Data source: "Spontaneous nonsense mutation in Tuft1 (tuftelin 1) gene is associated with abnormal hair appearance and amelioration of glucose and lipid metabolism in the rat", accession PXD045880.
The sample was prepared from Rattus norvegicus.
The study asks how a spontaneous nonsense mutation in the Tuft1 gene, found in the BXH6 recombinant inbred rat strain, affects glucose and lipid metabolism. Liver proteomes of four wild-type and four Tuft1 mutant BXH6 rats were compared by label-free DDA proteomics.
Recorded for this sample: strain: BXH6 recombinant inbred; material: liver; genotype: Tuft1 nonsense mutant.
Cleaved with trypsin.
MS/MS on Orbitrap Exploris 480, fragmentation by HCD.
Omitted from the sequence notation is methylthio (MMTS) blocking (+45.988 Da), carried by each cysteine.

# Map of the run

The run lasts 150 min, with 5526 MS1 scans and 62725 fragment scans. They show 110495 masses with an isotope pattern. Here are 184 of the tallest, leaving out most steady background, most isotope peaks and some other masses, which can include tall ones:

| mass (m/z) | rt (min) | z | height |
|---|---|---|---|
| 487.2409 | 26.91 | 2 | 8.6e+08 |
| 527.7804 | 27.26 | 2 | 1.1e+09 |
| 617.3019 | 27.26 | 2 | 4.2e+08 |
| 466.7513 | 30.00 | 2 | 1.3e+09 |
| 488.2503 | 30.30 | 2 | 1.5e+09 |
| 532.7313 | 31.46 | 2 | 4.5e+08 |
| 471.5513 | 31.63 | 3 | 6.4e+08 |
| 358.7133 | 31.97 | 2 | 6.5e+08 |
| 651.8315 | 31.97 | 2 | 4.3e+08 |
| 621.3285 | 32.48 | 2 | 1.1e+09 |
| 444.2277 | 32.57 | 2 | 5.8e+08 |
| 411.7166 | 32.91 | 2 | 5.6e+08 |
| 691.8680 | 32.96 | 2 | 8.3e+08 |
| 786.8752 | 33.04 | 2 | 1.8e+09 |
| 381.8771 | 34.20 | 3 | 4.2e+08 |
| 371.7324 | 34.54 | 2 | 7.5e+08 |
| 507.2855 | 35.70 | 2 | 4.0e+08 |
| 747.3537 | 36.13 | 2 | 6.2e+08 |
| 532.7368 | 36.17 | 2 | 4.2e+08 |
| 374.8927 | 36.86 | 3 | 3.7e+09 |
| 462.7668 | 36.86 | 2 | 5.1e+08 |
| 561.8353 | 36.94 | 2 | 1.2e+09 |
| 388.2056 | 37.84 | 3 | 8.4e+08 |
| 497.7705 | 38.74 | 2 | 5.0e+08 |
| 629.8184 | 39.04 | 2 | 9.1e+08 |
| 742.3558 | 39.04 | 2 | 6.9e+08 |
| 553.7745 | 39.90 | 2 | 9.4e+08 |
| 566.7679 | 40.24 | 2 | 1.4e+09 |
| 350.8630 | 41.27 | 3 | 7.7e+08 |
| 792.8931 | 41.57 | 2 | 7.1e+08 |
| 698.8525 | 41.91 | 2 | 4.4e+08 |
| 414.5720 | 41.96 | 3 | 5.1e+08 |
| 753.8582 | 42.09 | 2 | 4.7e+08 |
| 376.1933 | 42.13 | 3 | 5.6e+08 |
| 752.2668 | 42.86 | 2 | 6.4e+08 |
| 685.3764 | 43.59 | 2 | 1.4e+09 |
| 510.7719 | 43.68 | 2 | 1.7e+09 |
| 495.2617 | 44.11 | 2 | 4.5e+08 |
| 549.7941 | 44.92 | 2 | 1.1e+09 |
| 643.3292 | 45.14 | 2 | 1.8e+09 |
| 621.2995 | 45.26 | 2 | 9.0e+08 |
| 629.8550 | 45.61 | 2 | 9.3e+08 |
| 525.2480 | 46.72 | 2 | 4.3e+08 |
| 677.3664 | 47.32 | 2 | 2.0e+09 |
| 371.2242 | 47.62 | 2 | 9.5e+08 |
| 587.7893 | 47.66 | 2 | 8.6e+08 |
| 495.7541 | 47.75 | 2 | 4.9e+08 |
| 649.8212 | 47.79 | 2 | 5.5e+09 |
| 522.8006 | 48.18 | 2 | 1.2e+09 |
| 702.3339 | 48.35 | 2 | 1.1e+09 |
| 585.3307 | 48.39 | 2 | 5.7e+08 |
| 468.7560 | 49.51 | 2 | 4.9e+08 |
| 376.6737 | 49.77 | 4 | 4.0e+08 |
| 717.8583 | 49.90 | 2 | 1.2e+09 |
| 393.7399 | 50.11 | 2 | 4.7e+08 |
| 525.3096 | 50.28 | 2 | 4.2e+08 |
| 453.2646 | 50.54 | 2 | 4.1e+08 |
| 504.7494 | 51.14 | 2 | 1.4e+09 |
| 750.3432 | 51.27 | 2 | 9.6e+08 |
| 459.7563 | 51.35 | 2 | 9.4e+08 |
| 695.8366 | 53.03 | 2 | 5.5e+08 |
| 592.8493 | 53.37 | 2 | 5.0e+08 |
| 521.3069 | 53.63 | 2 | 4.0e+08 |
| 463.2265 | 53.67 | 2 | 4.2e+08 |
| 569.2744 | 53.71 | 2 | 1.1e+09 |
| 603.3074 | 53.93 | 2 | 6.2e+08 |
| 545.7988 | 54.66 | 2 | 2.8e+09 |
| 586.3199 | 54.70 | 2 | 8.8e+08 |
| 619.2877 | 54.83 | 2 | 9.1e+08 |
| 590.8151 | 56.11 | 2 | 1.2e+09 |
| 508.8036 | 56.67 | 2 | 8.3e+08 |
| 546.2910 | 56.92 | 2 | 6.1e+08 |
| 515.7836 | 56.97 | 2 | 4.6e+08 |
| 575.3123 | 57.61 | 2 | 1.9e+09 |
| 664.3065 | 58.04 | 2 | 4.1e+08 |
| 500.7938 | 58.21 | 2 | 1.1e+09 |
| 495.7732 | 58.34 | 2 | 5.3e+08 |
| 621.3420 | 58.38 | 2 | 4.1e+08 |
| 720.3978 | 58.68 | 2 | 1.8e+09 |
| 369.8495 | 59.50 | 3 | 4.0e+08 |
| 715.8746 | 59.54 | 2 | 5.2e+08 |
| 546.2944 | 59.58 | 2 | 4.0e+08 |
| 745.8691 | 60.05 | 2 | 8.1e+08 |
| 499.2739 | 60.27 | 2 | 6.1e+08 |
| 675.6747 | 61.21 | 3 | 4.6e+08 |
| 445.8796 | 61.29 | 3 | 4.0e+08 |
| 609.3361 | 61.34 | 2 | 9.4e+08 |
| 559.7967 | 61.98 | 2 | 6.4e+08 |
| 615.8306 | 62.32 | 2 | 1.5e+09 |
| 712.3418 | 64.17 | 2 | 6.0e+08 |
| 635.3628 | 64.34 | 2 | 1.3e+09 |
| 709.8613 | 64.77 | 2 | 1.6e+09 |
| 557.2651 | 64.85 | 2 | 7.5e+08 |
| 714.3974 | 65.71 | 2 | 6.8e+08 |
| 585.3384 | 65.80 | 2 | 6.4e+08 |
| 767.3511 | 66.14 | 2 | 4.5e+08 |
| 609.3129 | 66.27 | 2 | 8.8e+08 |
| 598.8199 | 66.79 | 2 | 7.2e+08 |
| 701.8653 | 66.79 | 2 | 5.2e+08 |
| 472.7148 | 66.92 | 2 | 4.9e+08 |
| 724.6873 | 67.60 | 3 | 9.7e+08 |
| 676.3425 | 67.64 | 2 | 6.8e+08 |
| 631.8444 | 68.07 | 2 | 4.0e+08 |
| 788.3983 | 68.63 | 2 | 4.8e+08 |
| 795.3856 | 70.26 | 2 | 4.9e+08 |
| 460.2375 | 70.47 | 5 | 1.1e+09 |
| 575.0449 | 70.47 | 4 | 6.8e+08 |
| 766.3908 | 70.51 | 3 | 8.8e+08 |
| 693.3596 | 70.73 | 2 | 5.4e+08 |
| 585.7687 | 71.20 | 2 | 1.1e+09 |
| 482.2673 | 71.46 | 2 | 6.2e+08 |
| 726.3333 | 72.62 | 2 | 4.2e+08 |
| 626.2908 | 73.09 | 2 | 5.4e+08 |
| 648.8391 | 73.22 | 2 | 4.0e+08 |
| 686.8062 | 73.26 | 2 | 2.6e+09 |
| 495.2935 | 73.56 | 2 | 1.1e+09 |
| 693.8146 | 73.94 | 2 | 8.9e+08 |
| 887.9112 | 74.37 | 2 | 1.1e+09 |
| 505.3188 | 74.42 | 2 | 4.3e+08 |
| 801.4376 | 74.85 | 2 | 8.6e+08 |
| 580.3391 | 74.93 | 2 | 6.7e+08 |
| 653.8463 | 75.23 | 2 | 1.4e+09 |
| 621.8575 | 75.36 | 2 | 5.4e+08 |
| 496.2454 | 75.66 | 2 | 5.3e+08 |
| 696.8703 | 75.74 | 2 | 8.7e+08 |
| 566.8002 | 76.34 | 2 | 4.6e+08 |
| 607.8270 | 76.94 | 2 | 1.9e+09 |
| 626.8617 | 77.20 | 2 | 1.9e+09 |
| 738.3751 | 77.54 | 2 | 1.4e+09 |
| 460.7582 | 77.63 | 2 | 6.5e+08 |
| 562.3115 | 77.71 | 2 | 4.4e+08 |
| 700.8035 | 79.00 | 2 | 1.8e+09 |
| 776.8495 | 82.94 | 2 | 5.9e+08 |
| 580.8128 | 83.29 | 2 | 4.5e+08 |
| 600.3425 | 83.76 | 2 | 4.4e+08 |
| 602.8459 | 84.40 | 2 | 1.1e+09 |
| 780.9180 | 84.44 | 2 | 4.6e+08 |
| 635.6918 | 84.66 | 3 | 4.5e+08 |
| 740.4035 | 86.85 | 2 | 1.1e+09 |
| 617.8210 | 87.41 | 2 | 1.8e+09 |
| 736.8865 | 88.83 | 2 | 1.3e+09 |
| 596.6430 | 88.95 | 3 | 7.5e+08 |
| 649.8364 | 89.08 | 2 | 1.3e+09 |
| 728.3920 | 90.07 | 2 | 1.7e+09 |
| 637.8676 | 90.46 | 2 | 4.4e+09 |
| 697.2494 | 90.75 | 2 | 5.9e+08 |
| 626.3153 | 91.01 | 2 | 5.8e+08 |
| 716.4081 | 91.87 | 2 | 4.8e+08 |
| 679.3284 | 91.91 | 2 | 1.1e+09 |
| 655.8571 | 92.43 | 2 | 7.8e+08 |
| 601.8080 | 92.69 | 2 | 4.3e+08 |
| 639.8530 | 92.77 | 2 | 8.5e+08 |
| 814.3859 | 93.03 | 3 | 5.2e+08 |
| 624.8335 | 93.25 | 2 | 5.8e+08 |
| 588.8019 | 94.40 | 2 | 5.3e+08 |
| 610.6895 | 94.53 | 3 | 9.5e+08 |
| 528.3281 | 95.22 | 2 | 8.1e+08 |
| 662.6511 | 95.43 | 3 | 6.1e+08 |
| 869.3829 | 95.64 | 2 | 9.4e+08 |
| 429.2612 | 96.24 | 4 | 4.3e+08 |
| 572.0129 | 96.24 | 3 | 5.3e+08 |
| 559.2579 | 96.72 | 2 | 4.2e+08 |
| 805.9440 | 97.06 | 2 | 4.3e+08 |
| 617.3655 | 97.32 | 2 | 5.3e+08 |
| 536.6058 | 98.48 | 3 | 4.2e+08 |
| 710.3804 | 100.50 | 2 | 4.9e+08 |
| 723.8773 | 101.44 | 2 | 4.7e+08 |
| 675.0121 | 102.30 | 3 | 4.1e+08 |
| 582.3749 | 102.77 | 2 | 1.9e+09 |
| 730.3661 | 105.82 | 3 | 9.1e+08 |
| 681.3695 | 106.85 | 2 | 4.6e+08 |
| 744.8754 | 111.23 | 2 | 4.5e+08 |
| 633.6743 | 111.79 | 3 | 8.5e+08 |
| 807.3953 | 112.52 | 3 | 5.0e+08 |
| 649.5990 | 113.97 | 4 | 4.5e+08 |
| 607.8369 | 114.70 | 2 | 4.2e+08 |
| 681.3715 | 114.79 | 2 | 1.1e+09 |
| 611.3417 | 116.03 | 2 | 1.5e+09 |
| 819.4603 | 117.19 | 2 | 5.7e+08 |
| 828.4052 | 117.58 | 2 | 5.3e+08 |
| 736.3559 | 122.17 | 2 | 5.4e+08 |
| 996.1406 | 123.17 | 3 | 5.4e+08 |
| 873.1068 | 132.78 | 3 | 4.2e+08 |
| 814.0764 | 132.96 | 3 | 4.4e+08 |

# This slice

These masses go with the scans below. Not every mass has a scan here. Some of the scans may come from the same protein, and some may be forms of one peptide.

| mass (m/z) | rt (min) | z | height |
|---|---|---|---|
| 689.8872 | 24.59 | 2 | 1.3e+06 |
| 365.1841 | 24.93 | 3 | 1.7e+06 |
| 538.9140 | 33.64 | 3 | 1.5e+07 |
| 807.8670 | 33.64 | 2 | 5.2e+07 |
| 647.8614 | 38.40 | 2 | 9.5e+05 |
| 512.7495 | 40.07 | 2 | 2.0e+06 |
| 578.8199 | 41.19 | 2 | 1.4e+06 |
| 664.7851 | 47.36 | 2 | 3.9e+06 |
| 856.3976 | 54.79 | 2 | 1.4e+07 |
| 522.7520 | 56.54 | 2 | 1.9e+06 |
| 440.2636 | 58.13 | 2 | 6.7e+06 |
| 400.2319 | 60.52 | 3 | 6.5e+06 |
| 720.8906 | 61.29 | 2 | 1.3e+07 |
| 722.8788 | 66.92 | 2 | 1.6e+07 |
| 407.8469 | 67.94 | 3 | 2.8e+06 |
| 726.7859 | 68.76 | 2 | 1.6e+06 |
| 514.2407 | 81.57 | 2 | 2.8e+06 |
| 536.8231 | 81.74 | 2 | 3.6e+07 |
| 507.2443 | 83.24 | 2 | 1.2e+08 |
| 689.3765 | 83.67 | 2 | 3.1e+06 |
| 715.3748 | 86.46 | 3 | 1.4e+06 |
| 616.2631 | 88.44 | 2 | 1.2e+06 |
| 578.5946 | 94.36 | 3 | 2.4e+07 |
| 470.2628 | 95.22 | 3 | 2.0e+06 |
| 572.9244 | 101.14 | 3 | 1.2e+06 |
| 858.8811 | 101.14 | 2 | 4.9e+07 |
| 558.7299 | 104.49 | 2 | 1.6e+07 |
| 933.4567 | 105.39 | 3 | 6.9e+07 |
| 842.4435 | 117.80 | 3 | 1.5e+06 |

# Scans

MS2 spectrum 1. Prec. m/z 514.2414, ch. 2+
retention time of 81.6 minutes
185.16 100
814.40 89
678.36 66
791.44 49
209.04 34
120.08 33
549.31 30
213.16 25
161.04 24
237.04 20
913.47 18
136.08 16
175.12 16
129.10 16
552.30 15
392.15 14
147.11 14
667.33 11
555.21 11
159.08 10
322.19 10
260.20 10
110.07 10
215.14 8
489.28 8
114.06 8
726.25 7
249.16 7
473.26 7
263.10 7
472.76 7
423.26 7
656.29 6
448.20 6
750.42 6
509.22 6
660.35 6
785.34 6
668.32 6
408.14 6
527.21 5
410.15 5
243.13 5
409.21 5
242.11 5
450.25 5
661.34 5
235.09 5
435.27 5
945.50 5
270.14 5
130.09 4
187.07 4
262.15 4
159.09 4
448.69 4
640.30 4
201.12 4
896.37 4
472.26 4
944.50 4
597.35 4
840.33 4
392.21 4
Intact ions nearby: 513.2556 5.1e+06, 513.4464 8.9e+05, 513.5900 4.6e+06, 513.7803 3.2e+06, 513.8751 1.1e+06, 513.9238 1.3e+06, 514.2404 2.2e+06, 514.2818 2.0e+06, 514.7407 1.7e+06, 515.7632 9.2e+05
What each peak is: imm. F 120.08; y1+ 175.12; a2+ 209.04; b2+ 237.04; y2+ 322.19; y3+ 435.27; y4+ 549.31; y5+ 678.36; y6+ 791.44
Candidates, best first:
#1 SCIENIFR: secure, 99%

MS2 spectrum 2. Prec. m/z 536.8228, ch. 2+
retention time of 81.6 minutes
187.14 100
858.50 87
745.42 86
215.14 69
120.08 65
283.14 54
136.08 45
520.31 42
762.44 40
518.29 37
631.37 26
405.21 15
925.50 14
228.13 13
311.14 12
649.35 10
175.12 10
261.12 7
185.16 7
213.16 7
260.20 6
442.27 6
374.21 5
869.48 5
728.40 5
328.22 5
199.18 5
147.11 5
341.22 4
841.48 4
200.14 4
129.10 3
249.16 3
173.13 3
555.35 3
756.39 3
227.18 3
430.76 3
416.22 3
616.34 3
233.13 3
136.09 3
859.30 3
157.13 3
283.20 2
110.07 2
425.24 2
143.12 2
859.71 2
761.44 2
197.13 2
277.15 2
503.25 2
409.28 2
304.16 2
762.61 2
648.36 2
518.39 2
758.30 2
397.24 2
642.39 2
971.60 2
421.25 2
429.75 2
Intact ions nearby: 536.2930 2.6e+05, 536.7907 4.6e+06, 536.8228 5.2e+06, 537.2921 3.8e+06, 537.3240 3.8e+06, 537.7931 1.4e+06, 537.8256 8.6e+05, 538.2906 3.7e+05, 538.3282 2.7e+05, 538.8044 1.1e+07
What each peak is: y1+ 175.12; a2+ 187.14; b2-H2O+ 197.13; internal LI-CO 199.18; internal IN-CO 200.14; b2+ 215.14; internal LI 227.18; internal IN 228.13; y2+ 304.16; b3+ 328.22; internal LIN 341.22; y3+ 405.21; b4-NH3+ 425.24; y7++ 429.75; b4+ 442.27; y4+ 518.29; b5+ 555.35; y5+ 631.37; y6-NH3+ 728.40; y6+ 745.42; y7-NH3+ 841.48; y7+ 858.50
Candidates, best first:
#1 TLINILTER: secure, 99%

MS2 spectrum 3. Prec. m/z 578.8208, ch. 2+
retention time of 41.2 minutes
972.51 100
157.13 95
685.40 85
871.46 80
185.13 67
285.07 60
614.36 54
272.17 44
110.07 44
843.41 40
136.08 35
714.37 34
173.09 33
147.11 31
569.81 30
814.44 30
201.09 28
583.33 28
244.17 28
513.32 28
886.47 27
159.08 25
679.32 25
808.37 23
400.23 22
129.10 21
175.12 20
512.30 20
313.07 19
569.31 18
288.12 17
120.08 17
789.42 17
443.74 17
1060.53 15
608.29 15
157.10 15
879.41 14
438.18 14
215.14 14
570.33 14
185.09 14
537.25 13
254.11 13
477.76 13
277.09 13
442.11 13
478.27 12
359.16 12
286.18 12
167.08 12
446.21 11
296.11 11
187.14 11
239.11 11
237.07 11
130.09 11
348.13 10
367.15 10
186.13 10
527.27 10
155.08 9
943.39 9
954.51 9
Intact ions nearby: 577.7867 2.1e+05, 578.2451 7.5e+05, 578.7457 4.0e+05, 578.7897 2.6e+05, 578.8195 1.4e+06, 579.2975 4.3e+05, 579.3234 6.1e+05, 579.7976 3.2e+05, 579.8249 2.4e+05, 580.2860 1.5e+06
What each peak is: internal AT-H2O 155.08; a2+ 157.13; internal TG 159.08; internal AT 173.09; y1+ 175.12; b2+ 185.13; internal LT-CO 187.14; internal EA 201.09; internal LT 215.14; y2+ 272.17; b3+ 286.18; internal TGE 288.12; internal TGEA 359.16; y3+ 400.23; y9-H2O++ 477.76; y4+ 513.32; p-H2O++ 569.81; y5+ 614.36; y6+ 685.40; y7+ 814.44; y8+ 871.46; y9-H2O+ 954.51; y9+ 972.51
Candidates, best first:
#1 ALTGEATLQPR: secure, 99%

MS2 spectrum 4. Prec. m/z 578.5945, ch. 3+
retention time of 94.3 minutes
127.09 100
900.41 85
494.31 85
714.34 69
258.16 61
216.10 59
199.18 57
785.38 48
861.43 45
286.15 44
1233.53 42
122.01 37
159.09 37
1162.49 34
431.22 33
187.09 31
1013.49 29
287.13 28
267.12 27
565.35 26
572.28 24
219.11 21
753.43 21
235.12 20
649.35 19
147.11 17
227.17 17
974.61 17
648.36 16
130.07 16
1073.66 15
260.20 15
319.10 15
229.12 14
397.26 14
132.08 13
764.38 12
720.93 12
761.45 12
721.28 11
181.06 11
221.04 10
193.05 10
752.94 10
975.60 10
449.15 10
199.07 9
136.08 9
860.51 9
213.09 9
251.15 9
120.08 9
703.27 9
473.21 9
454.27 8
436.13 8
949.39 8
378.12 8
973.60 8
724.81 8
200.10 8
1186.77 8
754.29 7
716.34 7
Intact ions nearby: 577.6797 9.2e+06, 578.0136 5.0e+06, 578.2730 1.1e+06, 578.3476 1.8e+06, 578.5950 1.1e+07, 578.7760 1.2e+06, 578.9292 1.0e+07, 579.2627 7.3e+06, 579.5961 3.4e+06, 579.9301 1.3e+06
What each peak is: y1+ 147.11; imm. W 159.09; internal AC-CO 193.05; internal QA 200.10; internal SQ 216.10; internal AC 221.04; internal LD 229.12; internal PH 235.12; internal HL 251.15; a2+ 258.16; y2+ 260.20; b2+ 286.15; internal SQA 287.13; internal CLD 378.12; y3+ 397.26; internal SQAC 436.13; internal ACLD 449.15; internal WSQA 473.21; y4+ 494.31; y5+ 565.35; b5+ 572.28; b6-H2O+ 703.27; y6+ 714.34; b6+ 721.28; y13++ 724.81; y7+ 785.38; y8+ 900.41; b8+ 949.39; y9+ 1013.49; y10+ 1162.49; y11+ 1233.53
Candidates, best first:
#1 VWSQACLDACAPHLK: secure, 99%

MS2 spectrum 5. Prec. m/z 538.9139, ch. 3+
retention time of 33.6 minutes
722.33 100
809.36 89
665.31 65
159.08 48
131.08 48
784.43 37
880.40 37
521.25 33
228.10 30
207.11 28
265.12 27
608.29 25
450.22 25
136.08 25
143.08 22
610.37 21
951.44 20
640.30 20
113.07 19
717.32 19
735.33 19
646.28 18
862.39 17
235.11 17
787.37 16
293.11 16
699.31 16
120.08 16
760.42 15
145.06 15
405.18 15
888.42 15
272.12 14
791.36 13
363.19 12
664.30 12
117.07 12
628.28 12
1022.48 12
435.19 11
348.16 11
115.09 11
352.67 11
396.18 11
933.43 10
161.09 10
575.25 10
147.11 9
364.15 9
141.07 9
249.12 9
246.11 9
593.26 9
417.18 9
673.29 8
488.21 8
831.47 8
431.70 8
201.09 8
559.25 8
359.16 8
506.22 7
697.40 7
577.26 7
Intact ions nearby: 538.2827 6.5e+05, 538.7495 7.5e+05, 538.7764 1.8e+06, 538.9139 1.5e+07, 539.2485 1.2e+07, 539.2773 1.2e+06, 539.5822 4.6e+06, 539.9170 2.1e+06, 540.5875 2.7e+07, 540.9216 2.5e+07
What each peak is: internal AA-CO 115.09; internal SG-CO 117.07; imm. F 120.08; a2+ 131.08; b2-H2O+ 141.07; internal AA 143.08; internal SG 145.06; y1+ 147.11; b2+ 159.08; internal EA 201.09; internal SF-CO 207.11; b3-H2O+ 228.10; internal SF 235.11; b3+ 246.11; internal EAA 272.12; internal FEA 348.16; y8-H2O++ 352.67; y3+ 363.19; internal SFE 364.15; y9-H2O++ 396.18; y9++ 405.18; y10-H2O++ 431.70; internal SFEA 435.19; y4+ 450.22; y5+ 521.25; b6-H2O+ 575.25; b6+ 593.26; y6+ 608.29; b7-H2O+ 646.28; b7+ 664.30; y7+ 665.31; b8-H2O+ 717.32; y8+ 722.33; b8+ 735.33; y9-H2O+ 791.36; y9+ 809.36; y10-H2O+ 862.39; y10+ 880.40; y11-H2O+ 933.43; y11+ 951.44; y12+ 1022.48
Candidates, best first:
#1 GTSFEAAAASGGSASSEK: secure, 99%

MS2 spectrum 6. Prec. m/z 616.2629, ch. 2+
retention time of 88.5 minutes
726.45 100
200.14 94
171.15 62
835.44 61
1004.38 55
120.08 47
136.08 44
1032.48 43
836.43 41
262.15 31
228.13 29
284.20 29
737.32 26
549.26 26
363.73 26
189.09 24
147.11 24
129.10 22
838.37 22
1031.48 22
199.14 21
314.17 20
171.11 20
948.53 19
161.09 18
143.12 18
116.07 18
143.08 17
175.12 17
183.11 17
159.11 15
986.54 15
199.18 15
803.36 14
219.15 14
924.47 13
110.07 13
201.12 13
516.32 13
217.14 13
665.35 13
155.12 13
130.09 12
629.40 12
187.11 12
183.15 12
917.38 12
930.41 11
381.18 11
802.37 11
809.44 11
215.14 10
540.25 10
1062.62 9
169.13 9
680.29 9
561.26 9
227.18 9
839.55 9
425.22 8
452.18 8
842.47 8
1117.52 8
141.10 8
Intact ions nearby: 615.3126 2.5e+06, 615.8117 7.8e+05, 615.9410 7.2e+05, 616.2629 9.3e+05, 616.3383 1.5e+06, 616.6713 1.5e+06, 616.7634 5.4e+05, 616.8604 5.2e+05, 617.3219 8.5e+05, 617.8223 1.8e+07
What each peak is: imm. F 120.08; y1-H2O+ 129.10; y1-NH3+ 130.09; y1+ 147.11; a2+ 200.14; b2+ 228.13; y3+ 425.22; y4+ 540.25; y8+ 1004.38
Candidates, best first:
#1 NISCEVDMFK: probable, 90%

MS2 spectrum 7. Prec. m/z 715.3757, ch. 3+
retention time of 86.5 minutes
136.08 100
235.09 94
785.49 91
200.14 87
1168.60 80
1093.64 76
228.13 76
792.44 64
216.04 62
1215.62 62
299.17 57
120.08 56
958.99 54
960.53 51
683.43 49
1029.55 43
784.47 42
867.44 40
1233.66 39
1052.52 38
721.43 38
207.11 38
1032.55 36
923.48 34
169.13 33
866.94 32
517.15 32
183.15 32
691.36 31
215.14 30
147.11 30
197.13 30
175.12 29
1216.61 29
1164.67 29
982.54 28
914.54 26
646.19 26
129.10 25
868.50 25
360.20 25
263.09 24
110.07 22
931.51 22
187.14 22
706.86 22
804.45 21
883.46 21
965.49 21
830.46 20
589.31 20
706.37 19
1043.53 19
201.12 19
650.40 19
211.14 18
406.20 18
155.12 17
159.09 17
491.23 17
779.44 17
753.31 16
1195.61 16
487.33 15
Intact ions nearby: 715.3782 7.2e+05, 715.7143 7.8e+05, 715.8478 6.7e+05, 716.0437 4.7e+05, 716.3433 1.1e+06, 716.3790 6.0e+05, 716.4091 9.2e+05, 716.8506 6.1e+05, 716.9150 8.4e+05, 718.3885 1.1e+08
What each peak is: imm. H 110.07; y1+ 175.12; a2+ 200.14; b2+ 228.13; b3+ 299.17; internal PANHA 491.23; y15++ 792.44; y16++ 866.94; y16++ M+1 867.44; y17++ 923.48; y18++ 958.99; y10+ 1093.64; y11+ 1164.67
Candidates, best first:
#1 NLALCPANHAPLQEAAVIPR: probable, 90%
Apparently also in the isolation window: CIGENFAYVQIK [z=2] - y1+ 147.11; b2+ 263.09; y4+ 487.33; y6+ 721.43; y7+ 868.50; y8+ 982.54; y10+ 1168.60

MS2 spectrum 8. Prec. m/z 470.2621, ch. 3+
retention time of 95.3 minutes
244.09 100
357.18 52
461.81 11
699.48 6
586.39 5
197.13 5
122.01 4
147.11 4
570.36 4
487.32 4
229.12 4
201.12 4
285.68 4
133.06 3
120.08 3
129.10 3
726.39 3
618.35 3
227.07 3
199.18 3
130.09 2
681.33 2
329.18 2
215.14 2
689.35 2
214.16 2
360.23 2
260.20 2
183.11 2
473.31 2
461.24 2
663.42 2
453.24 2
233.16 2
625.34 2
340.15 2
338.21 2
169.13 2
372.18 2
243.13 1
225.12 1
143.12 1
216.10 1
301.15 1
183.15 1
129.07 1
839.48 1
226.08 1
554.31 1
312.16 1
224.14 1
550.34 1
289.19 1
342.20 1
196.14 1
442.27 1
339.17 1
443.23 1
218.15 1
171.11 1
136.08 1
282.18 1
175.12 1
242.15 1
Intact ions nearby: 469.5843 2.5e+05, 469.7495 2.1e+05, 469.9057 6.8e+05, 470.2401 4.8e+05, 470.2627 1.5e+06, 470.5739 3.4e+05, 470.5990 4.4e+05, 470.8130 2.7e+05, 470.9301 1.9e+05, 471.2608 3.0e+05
What each peak is: y1+ 175.12; a2+ 201.12; b2+ 229.12; b3+ 342.20; y4+ 554.31; y5+ 625.34; y6+ 726.39
Candidates, best first:
#1 EVLDILTAELHR: probable, 90%

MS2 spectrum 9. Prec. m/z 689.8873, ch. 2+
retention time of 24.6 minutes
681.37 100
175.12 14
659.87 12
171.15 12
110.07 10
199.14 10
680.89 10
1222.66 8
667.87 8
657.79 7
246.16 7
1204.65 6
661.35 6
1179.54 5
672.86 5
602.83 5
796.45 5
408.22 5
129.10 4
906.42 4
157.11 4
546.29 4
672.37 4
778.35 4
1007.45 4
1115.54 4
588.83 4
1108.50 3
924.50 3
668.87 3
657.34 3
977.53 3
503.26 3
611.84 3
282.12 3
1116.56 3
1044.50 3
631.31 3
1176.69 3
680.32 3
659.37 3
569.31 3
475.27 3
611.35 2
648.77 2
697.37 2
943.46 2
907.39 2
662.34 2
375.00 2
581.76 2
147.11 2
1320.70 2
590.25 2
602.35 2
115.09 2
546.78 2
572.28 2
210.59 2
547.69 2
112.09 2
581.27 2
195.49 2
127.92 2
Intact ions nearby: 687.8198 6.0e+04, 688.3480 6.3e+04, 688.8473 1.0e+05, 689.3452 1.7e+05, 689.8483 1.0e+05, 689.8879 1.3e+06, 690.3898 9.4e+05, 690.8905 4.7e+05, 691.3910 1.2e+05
What each peak is: imm. H 110.07; imm. R-NH3 112.09; y1-H2O+ 157.11; y1+ 175.12; b11++ 546.29; b12++ 602.83; y12++ 611.84; p-H2O++ 680.89; p-NH3++ 681.37; y7+ 697.37; y8+ 796.45; y9+ 924.50; b9+ 977.53; b12+ 1204.65; y12+ 1222.66
Candidates, best first:
#1 RGLQQVTGHGGLR: favoured, 70%
Apparently also in the isolation window: VVATTQM[Oxidation]QAADAR [z=2] - b2+ 199.14; y2+ 246.16; y5+ 503.26; y9+ 1007.45; y10+ 1108.50; y11+ 1179.54

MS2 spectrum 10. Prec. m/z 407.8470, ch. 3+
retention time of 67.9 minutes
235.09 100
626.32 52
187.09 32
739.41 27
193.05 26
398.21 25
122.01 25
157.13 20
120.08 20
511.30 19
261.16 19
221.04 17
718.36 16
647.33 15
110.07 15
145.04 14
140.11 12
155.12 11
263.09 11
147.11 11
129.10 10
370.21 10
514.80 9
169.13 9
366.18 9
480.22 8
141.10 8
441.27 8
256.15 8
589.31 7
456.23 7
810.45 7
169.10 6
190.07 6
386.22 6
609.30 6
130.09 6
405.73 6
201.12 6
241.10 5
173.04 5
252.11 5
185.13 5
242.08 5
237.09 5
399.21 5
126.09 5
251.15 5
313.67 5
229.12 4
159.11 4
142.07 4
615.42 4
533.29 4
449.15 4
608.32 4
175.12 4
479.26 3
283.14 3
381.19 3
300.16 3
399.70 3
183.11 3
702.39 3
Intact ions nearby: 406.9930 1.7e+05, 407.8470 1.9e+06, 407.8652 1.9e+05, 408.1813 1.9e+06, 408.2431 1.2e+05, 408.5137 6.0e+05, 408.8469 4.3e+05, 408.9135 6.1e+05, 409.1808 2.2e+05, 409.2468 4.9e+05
What each peak is: imm. H 110.07; a1+ 122.01; y1-H2O+ 129.10; y1-NH3+ 130.09; y1+ 147.11; internal AI-CO 157.13; internal AI 185.13; internal CA-CO 193.05; internal ID-CO 201.12; internal CA 221.04; internal ID 229.12; a2+ 235.09; internal IH 251.15; internal HN 252.11; y4++ 256.15; y2+ 261.16; b2+ 263.09; internal AID 300.16; y5++ 313.67; internal DIH 366.18; y6++ 370.21; y3-NH3+ 381.19; y3+ 398.21; y7++ 405.73; internal CAID 449.15; internal IDIH 479.26; y8++ 480.22; y4+ 511.30; y5-H2O+ 608.32; y5-NH3+ 609.30; y5+ 626.32; y6+ 739.41; y7+ 810.45
Candidates, best first:
#1 CLCAIDIHNK: secure, 99%

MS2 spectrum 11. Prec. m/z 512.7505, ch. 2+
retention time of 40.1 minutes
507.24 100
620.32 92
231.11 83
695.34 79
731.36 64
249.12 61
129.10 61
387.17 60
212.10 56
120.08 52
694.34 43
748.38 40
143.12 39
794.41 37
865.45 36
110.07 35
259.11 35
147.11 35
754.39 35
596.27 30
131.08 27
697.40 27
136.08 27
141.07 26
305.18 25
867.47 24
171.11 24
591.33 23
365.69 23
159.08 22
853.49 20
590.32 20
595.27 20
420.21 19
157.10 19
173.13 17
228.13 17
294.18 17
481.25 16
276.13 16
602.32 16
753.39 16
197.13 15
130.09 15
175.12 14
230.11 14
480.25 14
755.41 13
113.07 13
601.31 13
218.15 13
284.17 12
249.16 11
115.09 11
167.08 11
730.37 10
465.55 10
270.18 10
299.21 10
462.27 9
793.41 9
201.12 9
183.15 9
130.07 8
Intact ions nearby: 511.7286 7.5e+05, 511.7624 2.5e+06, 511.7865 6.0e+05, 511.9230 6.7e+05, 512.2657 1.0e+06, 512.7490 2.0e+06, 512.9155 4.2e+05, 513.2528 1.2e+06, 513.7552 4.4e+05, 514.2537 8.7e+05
What each peak is: imm. F 120.08; y1-H2O+ 129.10; y1-NH3+ 130.09; y1+ 147.11; y2-NH3+ 201.12; y2+ 218.15; a2+ 249.12; b2-H2O+ 259.11; y3+ 305.18; y7-H2O++ 365.69; b3-H2O+ 387.17; y4+ 420.21; y5+ 507.24; y6-H2O+ 602.32; y6+ 620.32; y7-H2O+ 730.37; y7-NH3+ 731.36; y7+ 748.38
Candidates, best first:
#1 EFQLSDSAK: secure, 99%

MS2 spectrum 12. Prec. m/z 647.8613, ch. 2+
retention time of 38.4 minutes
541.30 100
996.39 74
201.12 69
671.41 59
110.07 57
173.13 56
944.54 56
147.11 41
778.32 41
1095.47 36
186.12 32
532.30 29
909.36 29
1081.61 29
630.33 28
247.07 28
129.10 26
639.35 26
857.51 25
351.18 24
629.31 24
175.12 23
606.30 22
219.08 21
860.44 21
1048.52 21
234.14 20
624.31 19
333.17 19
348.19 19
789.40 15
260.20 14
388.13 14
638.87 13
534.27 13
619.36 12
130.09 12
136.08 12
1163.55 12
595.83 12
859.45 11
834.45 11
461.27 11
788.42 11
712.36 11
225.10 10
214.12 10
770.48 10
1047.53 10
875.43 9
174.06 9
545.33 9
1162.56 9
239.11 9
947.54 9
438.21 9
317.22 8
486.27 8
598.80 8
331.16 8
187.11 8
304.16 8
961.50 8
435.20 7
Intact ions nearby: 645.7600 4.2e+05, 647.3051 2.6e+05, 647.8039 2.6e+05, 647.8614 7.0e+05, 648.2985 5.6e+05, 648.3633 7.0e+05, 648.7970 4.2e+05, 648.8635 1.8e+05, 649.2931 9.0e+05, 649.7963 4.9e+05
What each peak is: imm. H 110.07; y1-H2O+ 129.10; y1-NH3+ 130.09; y1+ 147.11; a2+ 186.12; internal SV 187.11; b2+ 214.12; internal HS 225.10; y2+ 234.14; y3-NH3+ 331.16; b3-H2O+ 333.17; y3+ 348.19; b3+ 351.18; b4+ 438.21; y4+ 461.27; y10-H2O++ 532.30; y10++ 541.30; b6-H2O+ 606.30; b6+ 624.31; p-H2O++ 638.87; p-NH3++ 639.35; y6+ 671.41; y7+ 770.48; b8+ 834.45; y8+ 857.51; y9+ 944.54; b9+ 947.54; y10+ 1081.61
Candidates, best first:
#1 NVHSSVPLLNSK: secure, 99%

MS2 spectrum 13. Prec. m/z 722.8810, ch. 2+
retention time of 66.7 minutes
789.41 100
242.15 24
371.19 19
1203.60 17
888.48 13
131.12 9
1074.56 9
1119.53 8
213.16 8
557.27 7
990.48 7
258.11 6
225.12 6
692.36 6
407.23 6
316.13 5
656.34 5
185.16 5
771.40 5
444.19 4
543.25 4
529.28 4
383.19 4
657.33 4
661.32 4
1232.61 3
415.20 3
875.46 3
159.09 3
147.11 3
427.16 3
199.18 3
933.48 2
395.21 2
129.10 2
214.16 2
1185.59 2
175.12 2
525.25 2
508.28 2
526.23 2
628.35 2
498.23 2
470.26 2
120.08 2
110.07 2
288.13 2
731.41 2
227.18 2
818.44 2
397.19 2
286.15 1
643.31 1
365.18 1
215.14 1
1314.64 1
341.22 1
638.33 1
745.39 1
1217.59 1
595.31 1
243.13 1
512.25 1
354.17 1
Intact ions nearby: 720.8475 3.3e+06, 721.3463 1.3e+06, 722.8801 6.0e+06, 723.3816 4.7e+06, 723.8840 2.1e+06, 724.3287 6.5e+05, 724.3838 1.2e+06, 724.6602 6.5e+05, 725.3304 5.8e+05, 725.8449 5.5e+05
What each peak is: y1-H2O+ 129.10; y1+ 147.11; imm. W 159.09; a2+ 214.16; b2-NH3+ 225.12; b2+ 242.15; internal QE 258.11; internal WV 286.15; internal EW-CO 288.13; internal EW 316.13; b3-NH3+ 354.17; b3+ 371.19; internal PPST 383.19; y7++ 395.21; internal EWV-H2O 397.19; y3+ 407.23; internal EWV 415.20; internal QEW 444.19; y4+ 508.28; internal EWVP 512.25; a4+ 529.28; internal QEWV 543.25; b4+ 557.27; y5+ 595.31; a5+ 628.35; b5-H2O+ 638.33; internal PPSTPY 643.31; b5+ 656.34; y11-H2O++ 657.33; y6+ 692.36; y7-H2O+ 771.40; y7+ 789.41; y8+ 888.48; y9+ 1074.56; y10-H2O+ 1185.59; y10+ 1203.60; y11-NH3+ 1314.64
Candidates, best first:
#1 IQEWVPPSTPYK: secure, 99%
Apparently also in the isolation window: VLIEDGSGEAVLSR [z=2] - y1+ 175.12; b2+ 213.16; y7+ 731.41; y8+ 818.44; y9+ 875.46; y10+ 990.48; y11+ 1119.53; y12+ 1232.61

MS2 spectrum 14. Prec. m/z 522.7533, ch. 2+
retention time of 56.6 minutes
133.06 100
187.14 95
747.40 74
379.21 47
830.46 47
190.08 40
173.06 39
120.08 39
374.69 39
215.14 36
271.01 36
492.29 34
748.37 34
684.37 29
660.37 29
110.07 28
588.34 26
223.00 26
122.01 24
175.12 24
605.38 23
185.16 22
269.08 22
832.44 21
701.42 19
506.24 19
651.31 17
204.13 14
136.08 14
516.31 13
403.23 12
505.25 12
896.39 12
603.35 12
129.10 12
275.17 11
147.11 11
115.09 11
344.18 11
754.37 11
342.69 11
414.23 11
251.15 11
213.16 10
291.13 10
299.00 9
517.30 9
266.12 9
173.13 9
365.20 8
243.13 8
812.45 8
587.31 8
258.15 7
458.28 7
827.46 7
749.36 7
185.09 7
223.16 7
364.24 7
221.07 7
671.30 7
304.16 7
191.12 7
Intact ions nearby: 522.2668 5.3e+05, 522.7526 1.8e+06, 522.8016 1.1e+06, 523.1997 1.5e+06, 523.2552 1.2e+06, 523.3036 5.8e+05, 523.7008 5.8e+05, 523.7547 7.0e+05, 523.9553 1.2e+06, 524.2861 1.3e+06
What each peak is: no assignments
Candidates, best first: unknown
Seems to contain ions of: CCSGSLVER [z=2] - y1+ 175.12; b2+ 299.00; y2+ 304.16; y3+ 403.23; y4+ 516.31; y5+ 603.35; y6+ 660.37; y7+ 747.40; y8+ 896.39

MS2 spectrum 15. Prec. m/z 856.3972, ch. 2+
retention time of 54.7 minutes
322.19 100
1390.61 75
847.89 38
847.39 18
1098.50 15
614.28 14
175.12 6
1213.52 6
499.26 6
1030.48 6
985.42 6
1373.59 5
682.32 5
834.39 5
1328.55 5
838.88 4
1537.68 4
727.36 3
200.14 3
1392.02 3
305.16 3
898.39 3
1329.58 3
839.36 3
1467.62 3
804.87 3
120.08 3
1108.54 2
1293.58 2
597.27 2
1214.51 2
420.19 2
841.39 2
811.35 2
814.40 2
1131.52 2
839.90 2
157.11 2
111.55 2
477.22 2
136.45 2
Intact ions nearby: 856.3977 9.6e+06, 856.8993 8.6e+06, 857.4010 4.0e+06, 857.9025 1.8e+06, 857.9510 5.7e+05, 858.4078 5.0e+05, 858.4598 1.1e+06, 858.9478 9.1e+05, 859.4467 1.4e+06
What each peak is: imm. F 120.08; y1-H2O+ 157.11; y1+ 175.12; a2+ 200.14; y2-NH3+ 305.16; y2+ 322.19; y3-NH3+ 420.19; b4+ 499.26; b5-NH3+ 597.27; b5+ 614.28; y6+ 682.32; b6+ 727.36; y7+ 811.35; b7+ 814.40; p-H2O++ 847.39; p-NH3++ 847.89; y8+ 898.39; y9+ 985.42; b9+ 1030.48; y10+ 1098.50; b10+ 1131.52; y11+ 1213.52; y12+ 1328.55; b13-NH3+ 1373.59; b13+ 1390.61; y13-NH3+ 1467.62; b14+ 1537.68
Candidates, best first:
#1 NLRDDISSETSGDFR: secure, 99%

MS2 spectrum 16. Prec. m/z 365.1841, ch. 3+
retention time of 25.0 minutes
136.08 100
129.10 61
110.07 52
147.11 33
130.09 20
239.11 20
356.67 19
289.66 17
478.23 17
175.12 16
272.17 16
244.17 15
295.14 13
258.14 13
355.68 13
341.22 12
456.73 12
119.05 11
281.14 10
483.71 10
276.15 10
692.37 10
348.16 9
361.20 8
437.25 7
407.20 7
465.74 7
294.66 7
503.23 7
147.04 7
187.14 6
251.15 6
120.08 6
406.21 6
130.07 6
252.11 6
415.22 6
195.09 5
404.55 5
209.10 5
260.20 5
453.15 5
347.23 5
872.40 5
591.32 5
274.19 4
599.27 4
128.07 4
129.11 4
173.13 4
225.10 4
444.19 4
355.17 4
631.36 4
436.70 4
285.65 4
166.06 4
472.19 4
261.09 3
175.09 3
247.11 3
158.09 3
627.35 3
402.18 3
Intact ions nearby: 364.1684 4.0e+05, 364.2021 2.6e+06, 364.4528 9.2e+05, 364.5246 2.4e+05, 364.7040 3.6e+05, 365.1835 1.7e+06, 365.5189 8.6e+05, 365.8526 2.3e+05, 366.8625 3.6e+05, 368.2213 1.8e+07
What each peak is: imm. H 110.07; y1-H2O+ 129.10; y2-NH3++ 130.07; y1-NH3+ 130.09; imm. Y 136.08; y1+ 147.11; internal TH 239.11; b2-H2O+ 247.11; y2-H2O+ 258.14; internal ME 261.09; y2+ 276.15; b3+ 402.18; y7-H2O++ 406.21; y3+ 407.20; y7++ 415.22; y8-H2O++ 456.73; y8++ 465.74; y4+ 478.23; b4+ 503.23; y5+ 591.32; y6+ 692.37
Candidates, best first:
#1 YTHTIAMEK: secure, 99%

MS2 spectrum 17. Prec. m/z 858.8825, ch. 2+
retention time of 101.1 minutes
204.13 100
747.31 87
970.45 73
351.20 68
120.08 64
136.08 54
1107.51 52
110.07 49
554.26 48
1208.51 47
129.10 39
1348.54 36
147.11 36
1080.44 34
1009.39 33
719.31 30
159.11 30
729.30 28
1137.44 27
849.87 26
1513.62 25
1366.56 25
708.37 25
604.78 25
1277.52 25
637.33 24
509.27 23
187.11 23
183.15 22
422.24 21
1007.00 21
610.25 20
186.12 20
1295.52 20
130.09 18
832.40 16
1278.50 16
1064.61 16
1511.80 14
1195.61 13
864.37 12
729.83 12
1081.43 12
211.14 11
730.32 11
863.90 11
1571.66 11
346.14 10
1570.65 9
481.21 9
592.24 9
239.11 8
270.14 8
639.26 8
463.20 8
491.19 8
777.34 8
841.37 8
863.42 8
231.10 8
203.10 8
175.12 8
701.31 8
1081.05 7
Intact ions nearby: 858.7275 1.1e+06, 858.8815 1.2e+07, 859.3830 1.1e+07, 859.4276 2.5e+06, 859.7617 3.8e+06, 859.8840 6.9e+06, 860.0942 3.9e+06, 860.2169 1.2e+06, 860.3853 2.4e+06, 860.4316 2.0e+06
What each peak is: imm. H 110.07; imm. F 120.08; y1-H2O+ 129.10; y1-NH3+ 130.09; imm. Y 136.08; y1+ 147.11; y2-H2O+ 186.12; y2-NH3+ 187.11; y2+ 204.13; internal TH 239.11; b3+ 346.14; y3+ 351.20; y4+ 422.24; b4-H2O+ 491.19; y5+ 509.27; y11++ 554.26; b5-H2O+ 592.24; y12++ 604.78; b5+ 610.25; y7+ 637.33; b12-H2O++ 639.26; y8+ 708.37; a6+ 719.31; b6-H2O+ 729.30; y14++ 729.83; b6+ 747.31; p-H2O++ 849.87; y10+ 970.45; b8+ 1009.39; y11+ 1107.51; b10+ 1137.44; b12-H2O+ 1277.52; b12-NH3+ 1278.50; b12+ 1295.52; b13-H2O+ 1348.54; b13+ 1366.56; b14+ 1513.62; b15+ 1570.65
Candidates, best first:
#1 [Gln->pyro-Glu]-QFSYTHICAGASAFGK: secure, 99%

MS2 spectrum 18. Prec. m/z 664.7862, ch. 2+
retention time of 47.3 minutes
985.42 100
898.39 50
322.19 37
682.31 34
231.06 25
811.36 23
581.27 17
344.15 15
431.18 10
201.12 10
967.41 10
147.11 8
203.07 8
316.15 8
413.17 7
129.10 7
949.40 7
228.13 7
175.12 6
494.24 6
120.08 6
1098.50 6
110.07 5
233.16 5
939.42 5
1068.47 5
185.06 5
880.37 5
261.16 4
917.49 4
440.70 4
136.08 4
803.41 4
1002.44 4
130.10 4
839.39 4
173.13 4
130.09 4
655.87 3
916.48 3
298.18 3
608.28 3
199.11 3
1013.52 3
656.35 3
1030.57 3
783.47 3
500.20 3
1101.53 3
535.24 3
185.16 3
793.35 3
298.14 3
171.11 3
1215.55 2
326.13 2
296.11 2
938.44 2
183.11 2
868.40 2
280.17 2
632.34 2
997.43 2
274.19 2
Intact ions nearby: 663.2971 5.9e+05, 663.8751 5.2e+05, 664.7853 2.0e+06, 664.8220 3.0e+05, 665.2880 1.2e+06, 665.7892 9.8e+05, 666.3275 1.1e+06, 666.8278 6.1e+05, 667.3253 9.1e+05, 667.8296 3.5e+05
Compared with scan 15, this peptide measures about 383.22 Da lighter. The peaks in common include scan 15's y1+, y2+, y6+, y7+, y8+, y9+ and y10+. Moved by the same mass: scan 15's b5+ to 231.06 (b2+ here), b6+ to 344.15 (b3+ here), b7+ to 431.18 (b4+ here).
What each peak is: imm. F 120.08; internal IS-CO 173.13; y1+ 175.12; internal IS-H2O 183.11; internal IS 201.12; a2+ 203.07; b2+ 231.06; a3+ 316.15; y2+ 322.19; b3-H2O+ 326.13; b3+ 344.15; b4-H2O+ 413.17; b4+ 431.18; y8-H2O++ 440.70; y4+ 494.24; b5-H2O+ 500.20; y5+ 581.27; y6+ 682.31; y7-H2O+ 793.35; y7+ 811.36; y8-H2O+ 880.37; y8+ 898.39; y9-H2O+ 967.41; y9+ 985.42; y10+ 1098.50
Candidates, best first:
#1 DDISSETSGDFR: secure, 99%

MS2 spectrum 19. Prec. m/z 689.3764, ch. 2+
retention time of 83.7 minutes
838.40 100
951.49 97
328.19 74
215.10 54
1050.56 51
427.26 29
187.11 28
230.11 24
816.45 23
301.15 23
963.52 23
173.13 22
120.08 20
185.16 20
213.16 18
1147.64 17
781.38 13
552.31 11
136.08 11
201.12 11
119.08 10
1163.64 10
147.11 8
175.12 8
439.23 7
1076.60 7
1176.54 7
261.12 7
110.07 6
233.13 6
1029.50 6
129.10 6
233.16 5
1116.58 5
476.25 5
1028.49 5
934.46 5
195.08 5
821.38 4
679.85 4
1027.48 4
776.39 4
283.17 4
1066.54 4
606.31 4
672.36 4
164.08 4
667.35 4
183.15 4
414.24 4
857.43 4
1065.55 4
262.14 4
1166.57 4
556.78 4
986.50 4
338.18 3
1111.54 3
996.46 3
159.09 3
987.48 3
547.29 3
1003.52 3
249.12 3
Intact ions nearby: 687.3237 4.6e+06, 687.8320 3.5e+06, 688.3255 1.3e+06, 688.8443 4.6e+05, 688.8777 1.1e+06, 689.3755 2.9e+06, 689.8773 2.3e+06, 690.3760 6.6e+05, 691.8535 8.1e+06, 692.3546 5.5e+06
What each peak is: imm. Y 136.08; y1+ 175.12; internal VI-CO 185.16; a2+ 187.11; internal VI 213.16; b2+ 215.10; b3+ 328.19; y2+ 338.18; b4+ 427.26; y3+ 439.23; y8++ 476.25; y4+ 552.31; y6+ 781.38; y7-NH3+ 821.38; y7+ 838.40; y8-NH3+ 934.46; y8+ 951.49; y9+ 1050.56; y10+ 1163.64
Candidates, best first:
#1 DVIVIGNDITYR: secure, 99%

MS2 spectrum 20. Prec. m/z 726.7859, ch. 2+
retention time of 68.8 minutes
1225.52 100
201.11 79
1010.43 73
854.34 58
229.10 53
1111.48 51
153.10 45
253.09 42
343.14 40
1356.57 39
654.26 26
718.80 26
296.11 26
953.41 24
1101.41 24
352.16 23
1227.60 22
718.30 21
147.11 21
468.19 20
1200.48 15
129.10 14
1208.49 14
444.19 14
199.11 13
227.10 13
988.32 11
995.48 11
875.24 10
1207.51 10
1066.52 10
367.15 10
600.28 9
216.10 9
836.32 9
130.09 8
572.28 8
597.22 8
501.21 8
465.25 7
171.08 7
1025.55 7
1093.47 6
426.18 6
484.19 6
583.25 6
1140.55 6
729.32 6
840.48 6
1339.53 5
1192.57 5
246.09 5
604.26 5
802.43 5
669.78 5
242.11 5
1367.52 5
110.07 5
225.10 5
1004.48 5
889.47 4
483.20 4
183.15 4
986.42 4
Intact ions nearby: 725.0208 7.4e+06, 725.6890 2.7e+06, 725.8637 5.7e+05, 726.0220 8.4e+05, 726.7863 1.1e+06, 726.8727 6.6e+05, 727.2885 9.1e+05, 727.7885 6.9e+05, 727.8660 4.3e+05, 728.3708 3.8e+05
What each peak is: imm. H 110.07; y1-H2O+ 129.10; y1-NH3+ 130.09; y1+ 147.11; a2+ 225.10; b2+ 253.09; y2+ 296.11; b3+ 352.16; b4+ 465.25; y7+ 875.24; y8+ 988.32; y9+ 1101.41; y10+ 1200.48
Candidates, best first:
#1 DHVLLCEGEDCK: secure, 99%

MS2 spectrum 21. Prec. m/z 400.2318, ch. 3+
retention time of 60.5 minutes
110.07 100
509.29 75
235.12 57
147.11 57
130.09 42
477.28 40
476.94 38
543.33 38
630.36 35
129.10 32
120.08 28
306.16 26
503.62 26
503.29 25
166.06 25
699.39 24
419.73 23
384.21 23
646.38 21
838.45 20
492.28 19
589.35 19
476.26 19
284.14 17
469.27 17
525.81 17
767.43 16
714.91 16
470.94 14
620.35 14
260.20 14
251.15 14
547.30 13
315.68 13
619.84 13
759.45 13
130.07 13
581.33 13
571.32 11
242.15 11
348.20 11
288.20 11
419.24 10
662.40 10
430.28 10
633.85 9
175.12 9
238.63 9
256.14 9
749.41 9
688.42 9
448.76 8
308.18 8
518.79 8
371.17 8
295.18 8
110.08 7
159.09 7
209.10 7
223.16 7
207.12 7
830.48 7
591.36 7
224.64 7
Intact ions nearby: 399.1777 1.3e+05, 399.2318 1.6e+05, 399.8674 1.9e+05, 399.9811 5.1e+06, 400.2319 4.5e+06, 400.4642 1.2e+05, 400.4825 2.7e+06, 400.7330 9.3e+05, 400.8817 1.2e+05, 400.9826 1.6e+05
What each peak is: y1-H2O+ 129.10; y1-NH3+ 130.09; y1+ 147.11; y4++ 238.63; y5++ 295.18; y4+ 476.26; y5+ 589.35; y6+ 688.42
Candidates, best first:
#1 PREQVLETVK: outside chance, 15%
#2 LQLEVPSAVSR: outside chance, 15%
More than one peptide fits the precursor and some of the fragments.

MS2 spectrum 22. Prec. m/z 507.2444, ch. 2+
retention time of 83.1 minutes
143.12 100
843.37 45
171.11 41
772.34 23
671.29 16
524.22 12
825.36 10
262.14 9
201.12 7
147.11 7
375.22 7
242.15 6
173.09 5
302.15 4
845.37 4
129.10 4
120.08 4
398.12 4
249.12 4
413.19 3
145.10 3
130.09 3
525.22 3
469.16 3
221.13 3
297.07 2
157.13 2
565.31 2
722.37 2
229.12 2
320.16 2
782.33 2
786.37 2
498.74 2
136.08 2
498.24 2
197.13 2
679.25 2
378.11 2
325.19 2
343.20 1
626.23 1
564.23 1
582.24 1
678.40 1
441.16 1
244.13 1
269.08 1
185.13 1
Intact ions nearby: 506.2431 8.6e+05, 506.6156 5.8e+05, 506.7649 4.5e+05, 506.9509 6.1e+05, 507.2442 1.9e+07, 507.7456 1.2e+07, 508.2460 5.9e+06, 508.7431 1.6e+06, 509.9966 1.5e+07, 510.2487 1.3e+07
What each peak is: imm. F 120.08; y1-H2O+ 129.10; y1-NH3+ 130.09; a2+ 143.12; internal AT-CO 145.10; y1+ 147.11; internal LA-CO 157.13; b2+ 171.11; internal AT 173.09; internal LA 185.13; internal LD-CO 201.12; internal TF-CO 221.13; internal LD 229.12; b3+ 242.15; y2-H2O+ 244.13; internal TF 249.12; y2+ 262.14; internal FC-CO 269.08; internal FC 297.07; internal ATF-H2O 302.15; internal ATF 320.16; b4-H2O+ 325.19; b4+ 343.20; y3+ 375.22; internal CLD 378.11; internal TFC 398.12; y7-H2O++ 413.19; internal ATFC 469.16; p-H2O++ 498.24; p-H2O++ M+1 498.74; y4+ 524.22; y5+ 671.29; y6+ 772.34; y7-H2O+ 825.36; y7+ 843.37
Candidates, best first:
#1 GLATFCLDK: secure, 99%

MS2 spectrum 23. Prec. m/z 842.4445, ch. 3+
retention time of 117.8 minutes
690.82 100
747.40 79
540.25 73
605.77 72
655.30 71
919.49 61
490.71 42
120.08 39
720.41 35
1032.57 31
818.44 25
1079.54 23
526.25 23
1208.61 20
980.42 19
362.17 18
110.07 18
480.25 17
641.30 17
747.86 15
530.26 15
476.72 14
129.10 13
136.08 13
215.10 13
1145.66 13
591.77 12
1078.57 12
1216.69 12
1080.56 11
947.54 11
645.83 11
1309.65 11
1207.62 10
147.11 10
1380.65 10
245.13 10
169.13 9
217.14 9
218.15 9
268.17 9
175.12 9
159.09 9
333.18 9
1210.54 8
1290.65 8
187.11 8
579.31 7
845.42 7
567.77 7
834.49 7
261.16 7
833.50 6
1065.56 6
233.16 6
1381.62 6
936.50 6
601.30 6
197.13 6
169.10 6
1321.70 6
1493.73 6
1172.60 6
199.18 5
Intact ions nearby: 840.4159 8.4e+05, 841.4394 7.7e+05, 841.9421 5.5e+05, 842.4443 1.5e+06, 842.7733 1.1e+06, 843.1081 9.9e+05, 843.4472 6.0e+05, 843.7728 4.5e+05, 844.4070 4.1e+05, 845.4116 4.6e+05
What each peak is: imm. H 110.07; imm. F 120.08; y1-H2O+ 129.10; y1+ 147.11; internal AP 169.10; y2+ 218.15; internal PAV 268.17; y3+ 333.18; internal VFD 362.17; y4+ 480.25; b9++ 490.71; internal PAVFD 530.26; b10++ 540.25; y5+ 579.31; b11++ 605.77; b12++ 655.30; b13++ 690.82; y7+ 747.40; y8+ 818.44; b16-H2O++ 845.42; y9+ 919.49; b9+ 980.42; y10+ 1032.57; y11+ 1145.66; b11+ 1210.54; y12+ 1216.69; b13+ 1380.65; b14+ 1493.73
Candidates, best first:
#1 GDLSGHFEHVMVALITAPAVFDAK: probable, 90%

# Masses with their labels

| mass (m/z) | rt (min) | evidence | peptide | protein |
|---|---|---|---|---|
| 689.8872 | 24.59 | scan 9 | RGLQQVTGHGGLR (uncertain) | Ndufa12, if the peptide is right |
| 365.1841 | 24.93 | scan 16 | YTHTIAMEK | Pnpt1 |
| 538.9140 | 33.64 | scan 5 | GTSFEAAAASGGSASSEK | Etfa |
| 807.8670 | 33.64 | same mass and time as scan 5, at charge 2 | GTSFEAAAASGGSASSEK | Etfa |
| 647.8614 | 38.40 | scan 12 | NVHSSVPLLNSK | Acaca |
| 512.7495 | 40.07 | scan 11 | EFQLSDSAK | Gna11 |
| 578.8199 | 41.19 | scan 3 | ALTGEATLQPR | Gtpbp6 |
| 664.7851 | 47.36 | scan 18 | DDISSETSGDFR | Anxa3 |
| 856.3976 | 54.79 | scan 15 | NLRDDISSETSGDFR | Anxa3 |
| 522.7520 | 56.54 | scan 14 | unassigned | - |
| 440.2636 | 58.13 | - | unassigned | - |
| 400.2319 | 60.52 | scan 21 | PREQVLETVK (only a guess) | - |
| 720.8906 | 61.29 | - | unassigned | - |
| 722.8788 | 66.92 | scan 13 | IQEWVPPSTPYK | Ndufa12 |
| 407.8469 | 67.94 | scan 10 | CLCAIDIHNK | Erg28 |
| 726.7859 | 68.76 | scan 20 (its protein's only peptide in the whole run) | DHVLLCEGEDCK | Jpt2 (rests on one peptide) |
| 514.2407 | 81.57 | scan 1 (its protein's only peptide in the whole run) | SCIENIFR | Isyna1 (rests on one peptide) |
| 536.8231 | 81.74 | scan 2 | TLINILTER | Anxa3 |
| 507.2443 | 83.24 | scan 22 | GLATFCLDK | Pgrmc1 (or a close relative) |
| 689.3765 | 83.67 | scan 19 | DVIVIGNDITYR | Acaca |
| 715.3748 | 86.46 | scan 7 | NLALCPANHAPLQEAAVIPR | Jup |
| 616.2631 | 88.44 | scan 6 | NISCEVDMFK | Pnpt1 |
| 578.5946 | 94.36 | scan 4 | VWSQACLDACAPHLK | Xylb |
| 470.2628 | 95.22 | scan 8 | EVLDILTAELHR | Hao2 |
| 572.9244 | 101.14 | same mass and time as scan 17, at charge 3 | [Gln->pyro-Glu]-QFSYTHICAGASAFGK | Etfa |
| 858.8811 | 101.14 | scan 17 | [Gln->pyro-Glu]-QFSYTHICAGASAFGK | Etfa |
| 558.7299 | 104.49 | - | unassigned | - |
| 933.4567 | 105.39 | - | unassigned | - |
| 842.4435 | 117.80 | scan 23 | GDLSGHFEHVMVALITAPAVFDAK | Anxa3 |

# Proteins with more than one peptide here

- Scans 2, 15, 18 and 23: 4 peptides of Annexin A3 (Anxa3, P14669). These scans cover residues 41-49, 75-98 and 140-154 of its 324 residues.
- Scans 5 and 17: 2 peptides of Electron transfer flavoprotein subunit alpha, mitochondrial (Etfa, P13803). These scans cover residues 102-117 and 170-187 of its 333 residues.
- Scans 6 and 16: 2 peptides of Polyribonucleotide nucleotidyltransferase 1, mitochondrial (Pnpt1, G3V6G7). These scans cover residues 286-294 and 369-378 of its 784 residues.
- Scans 12 and 19: 2 peptides of Acetyl-CoA carboxylase 1 (Acaca, P11497). These scans cover residues 1675-1686 and 1904-1915 of its 2345 residues.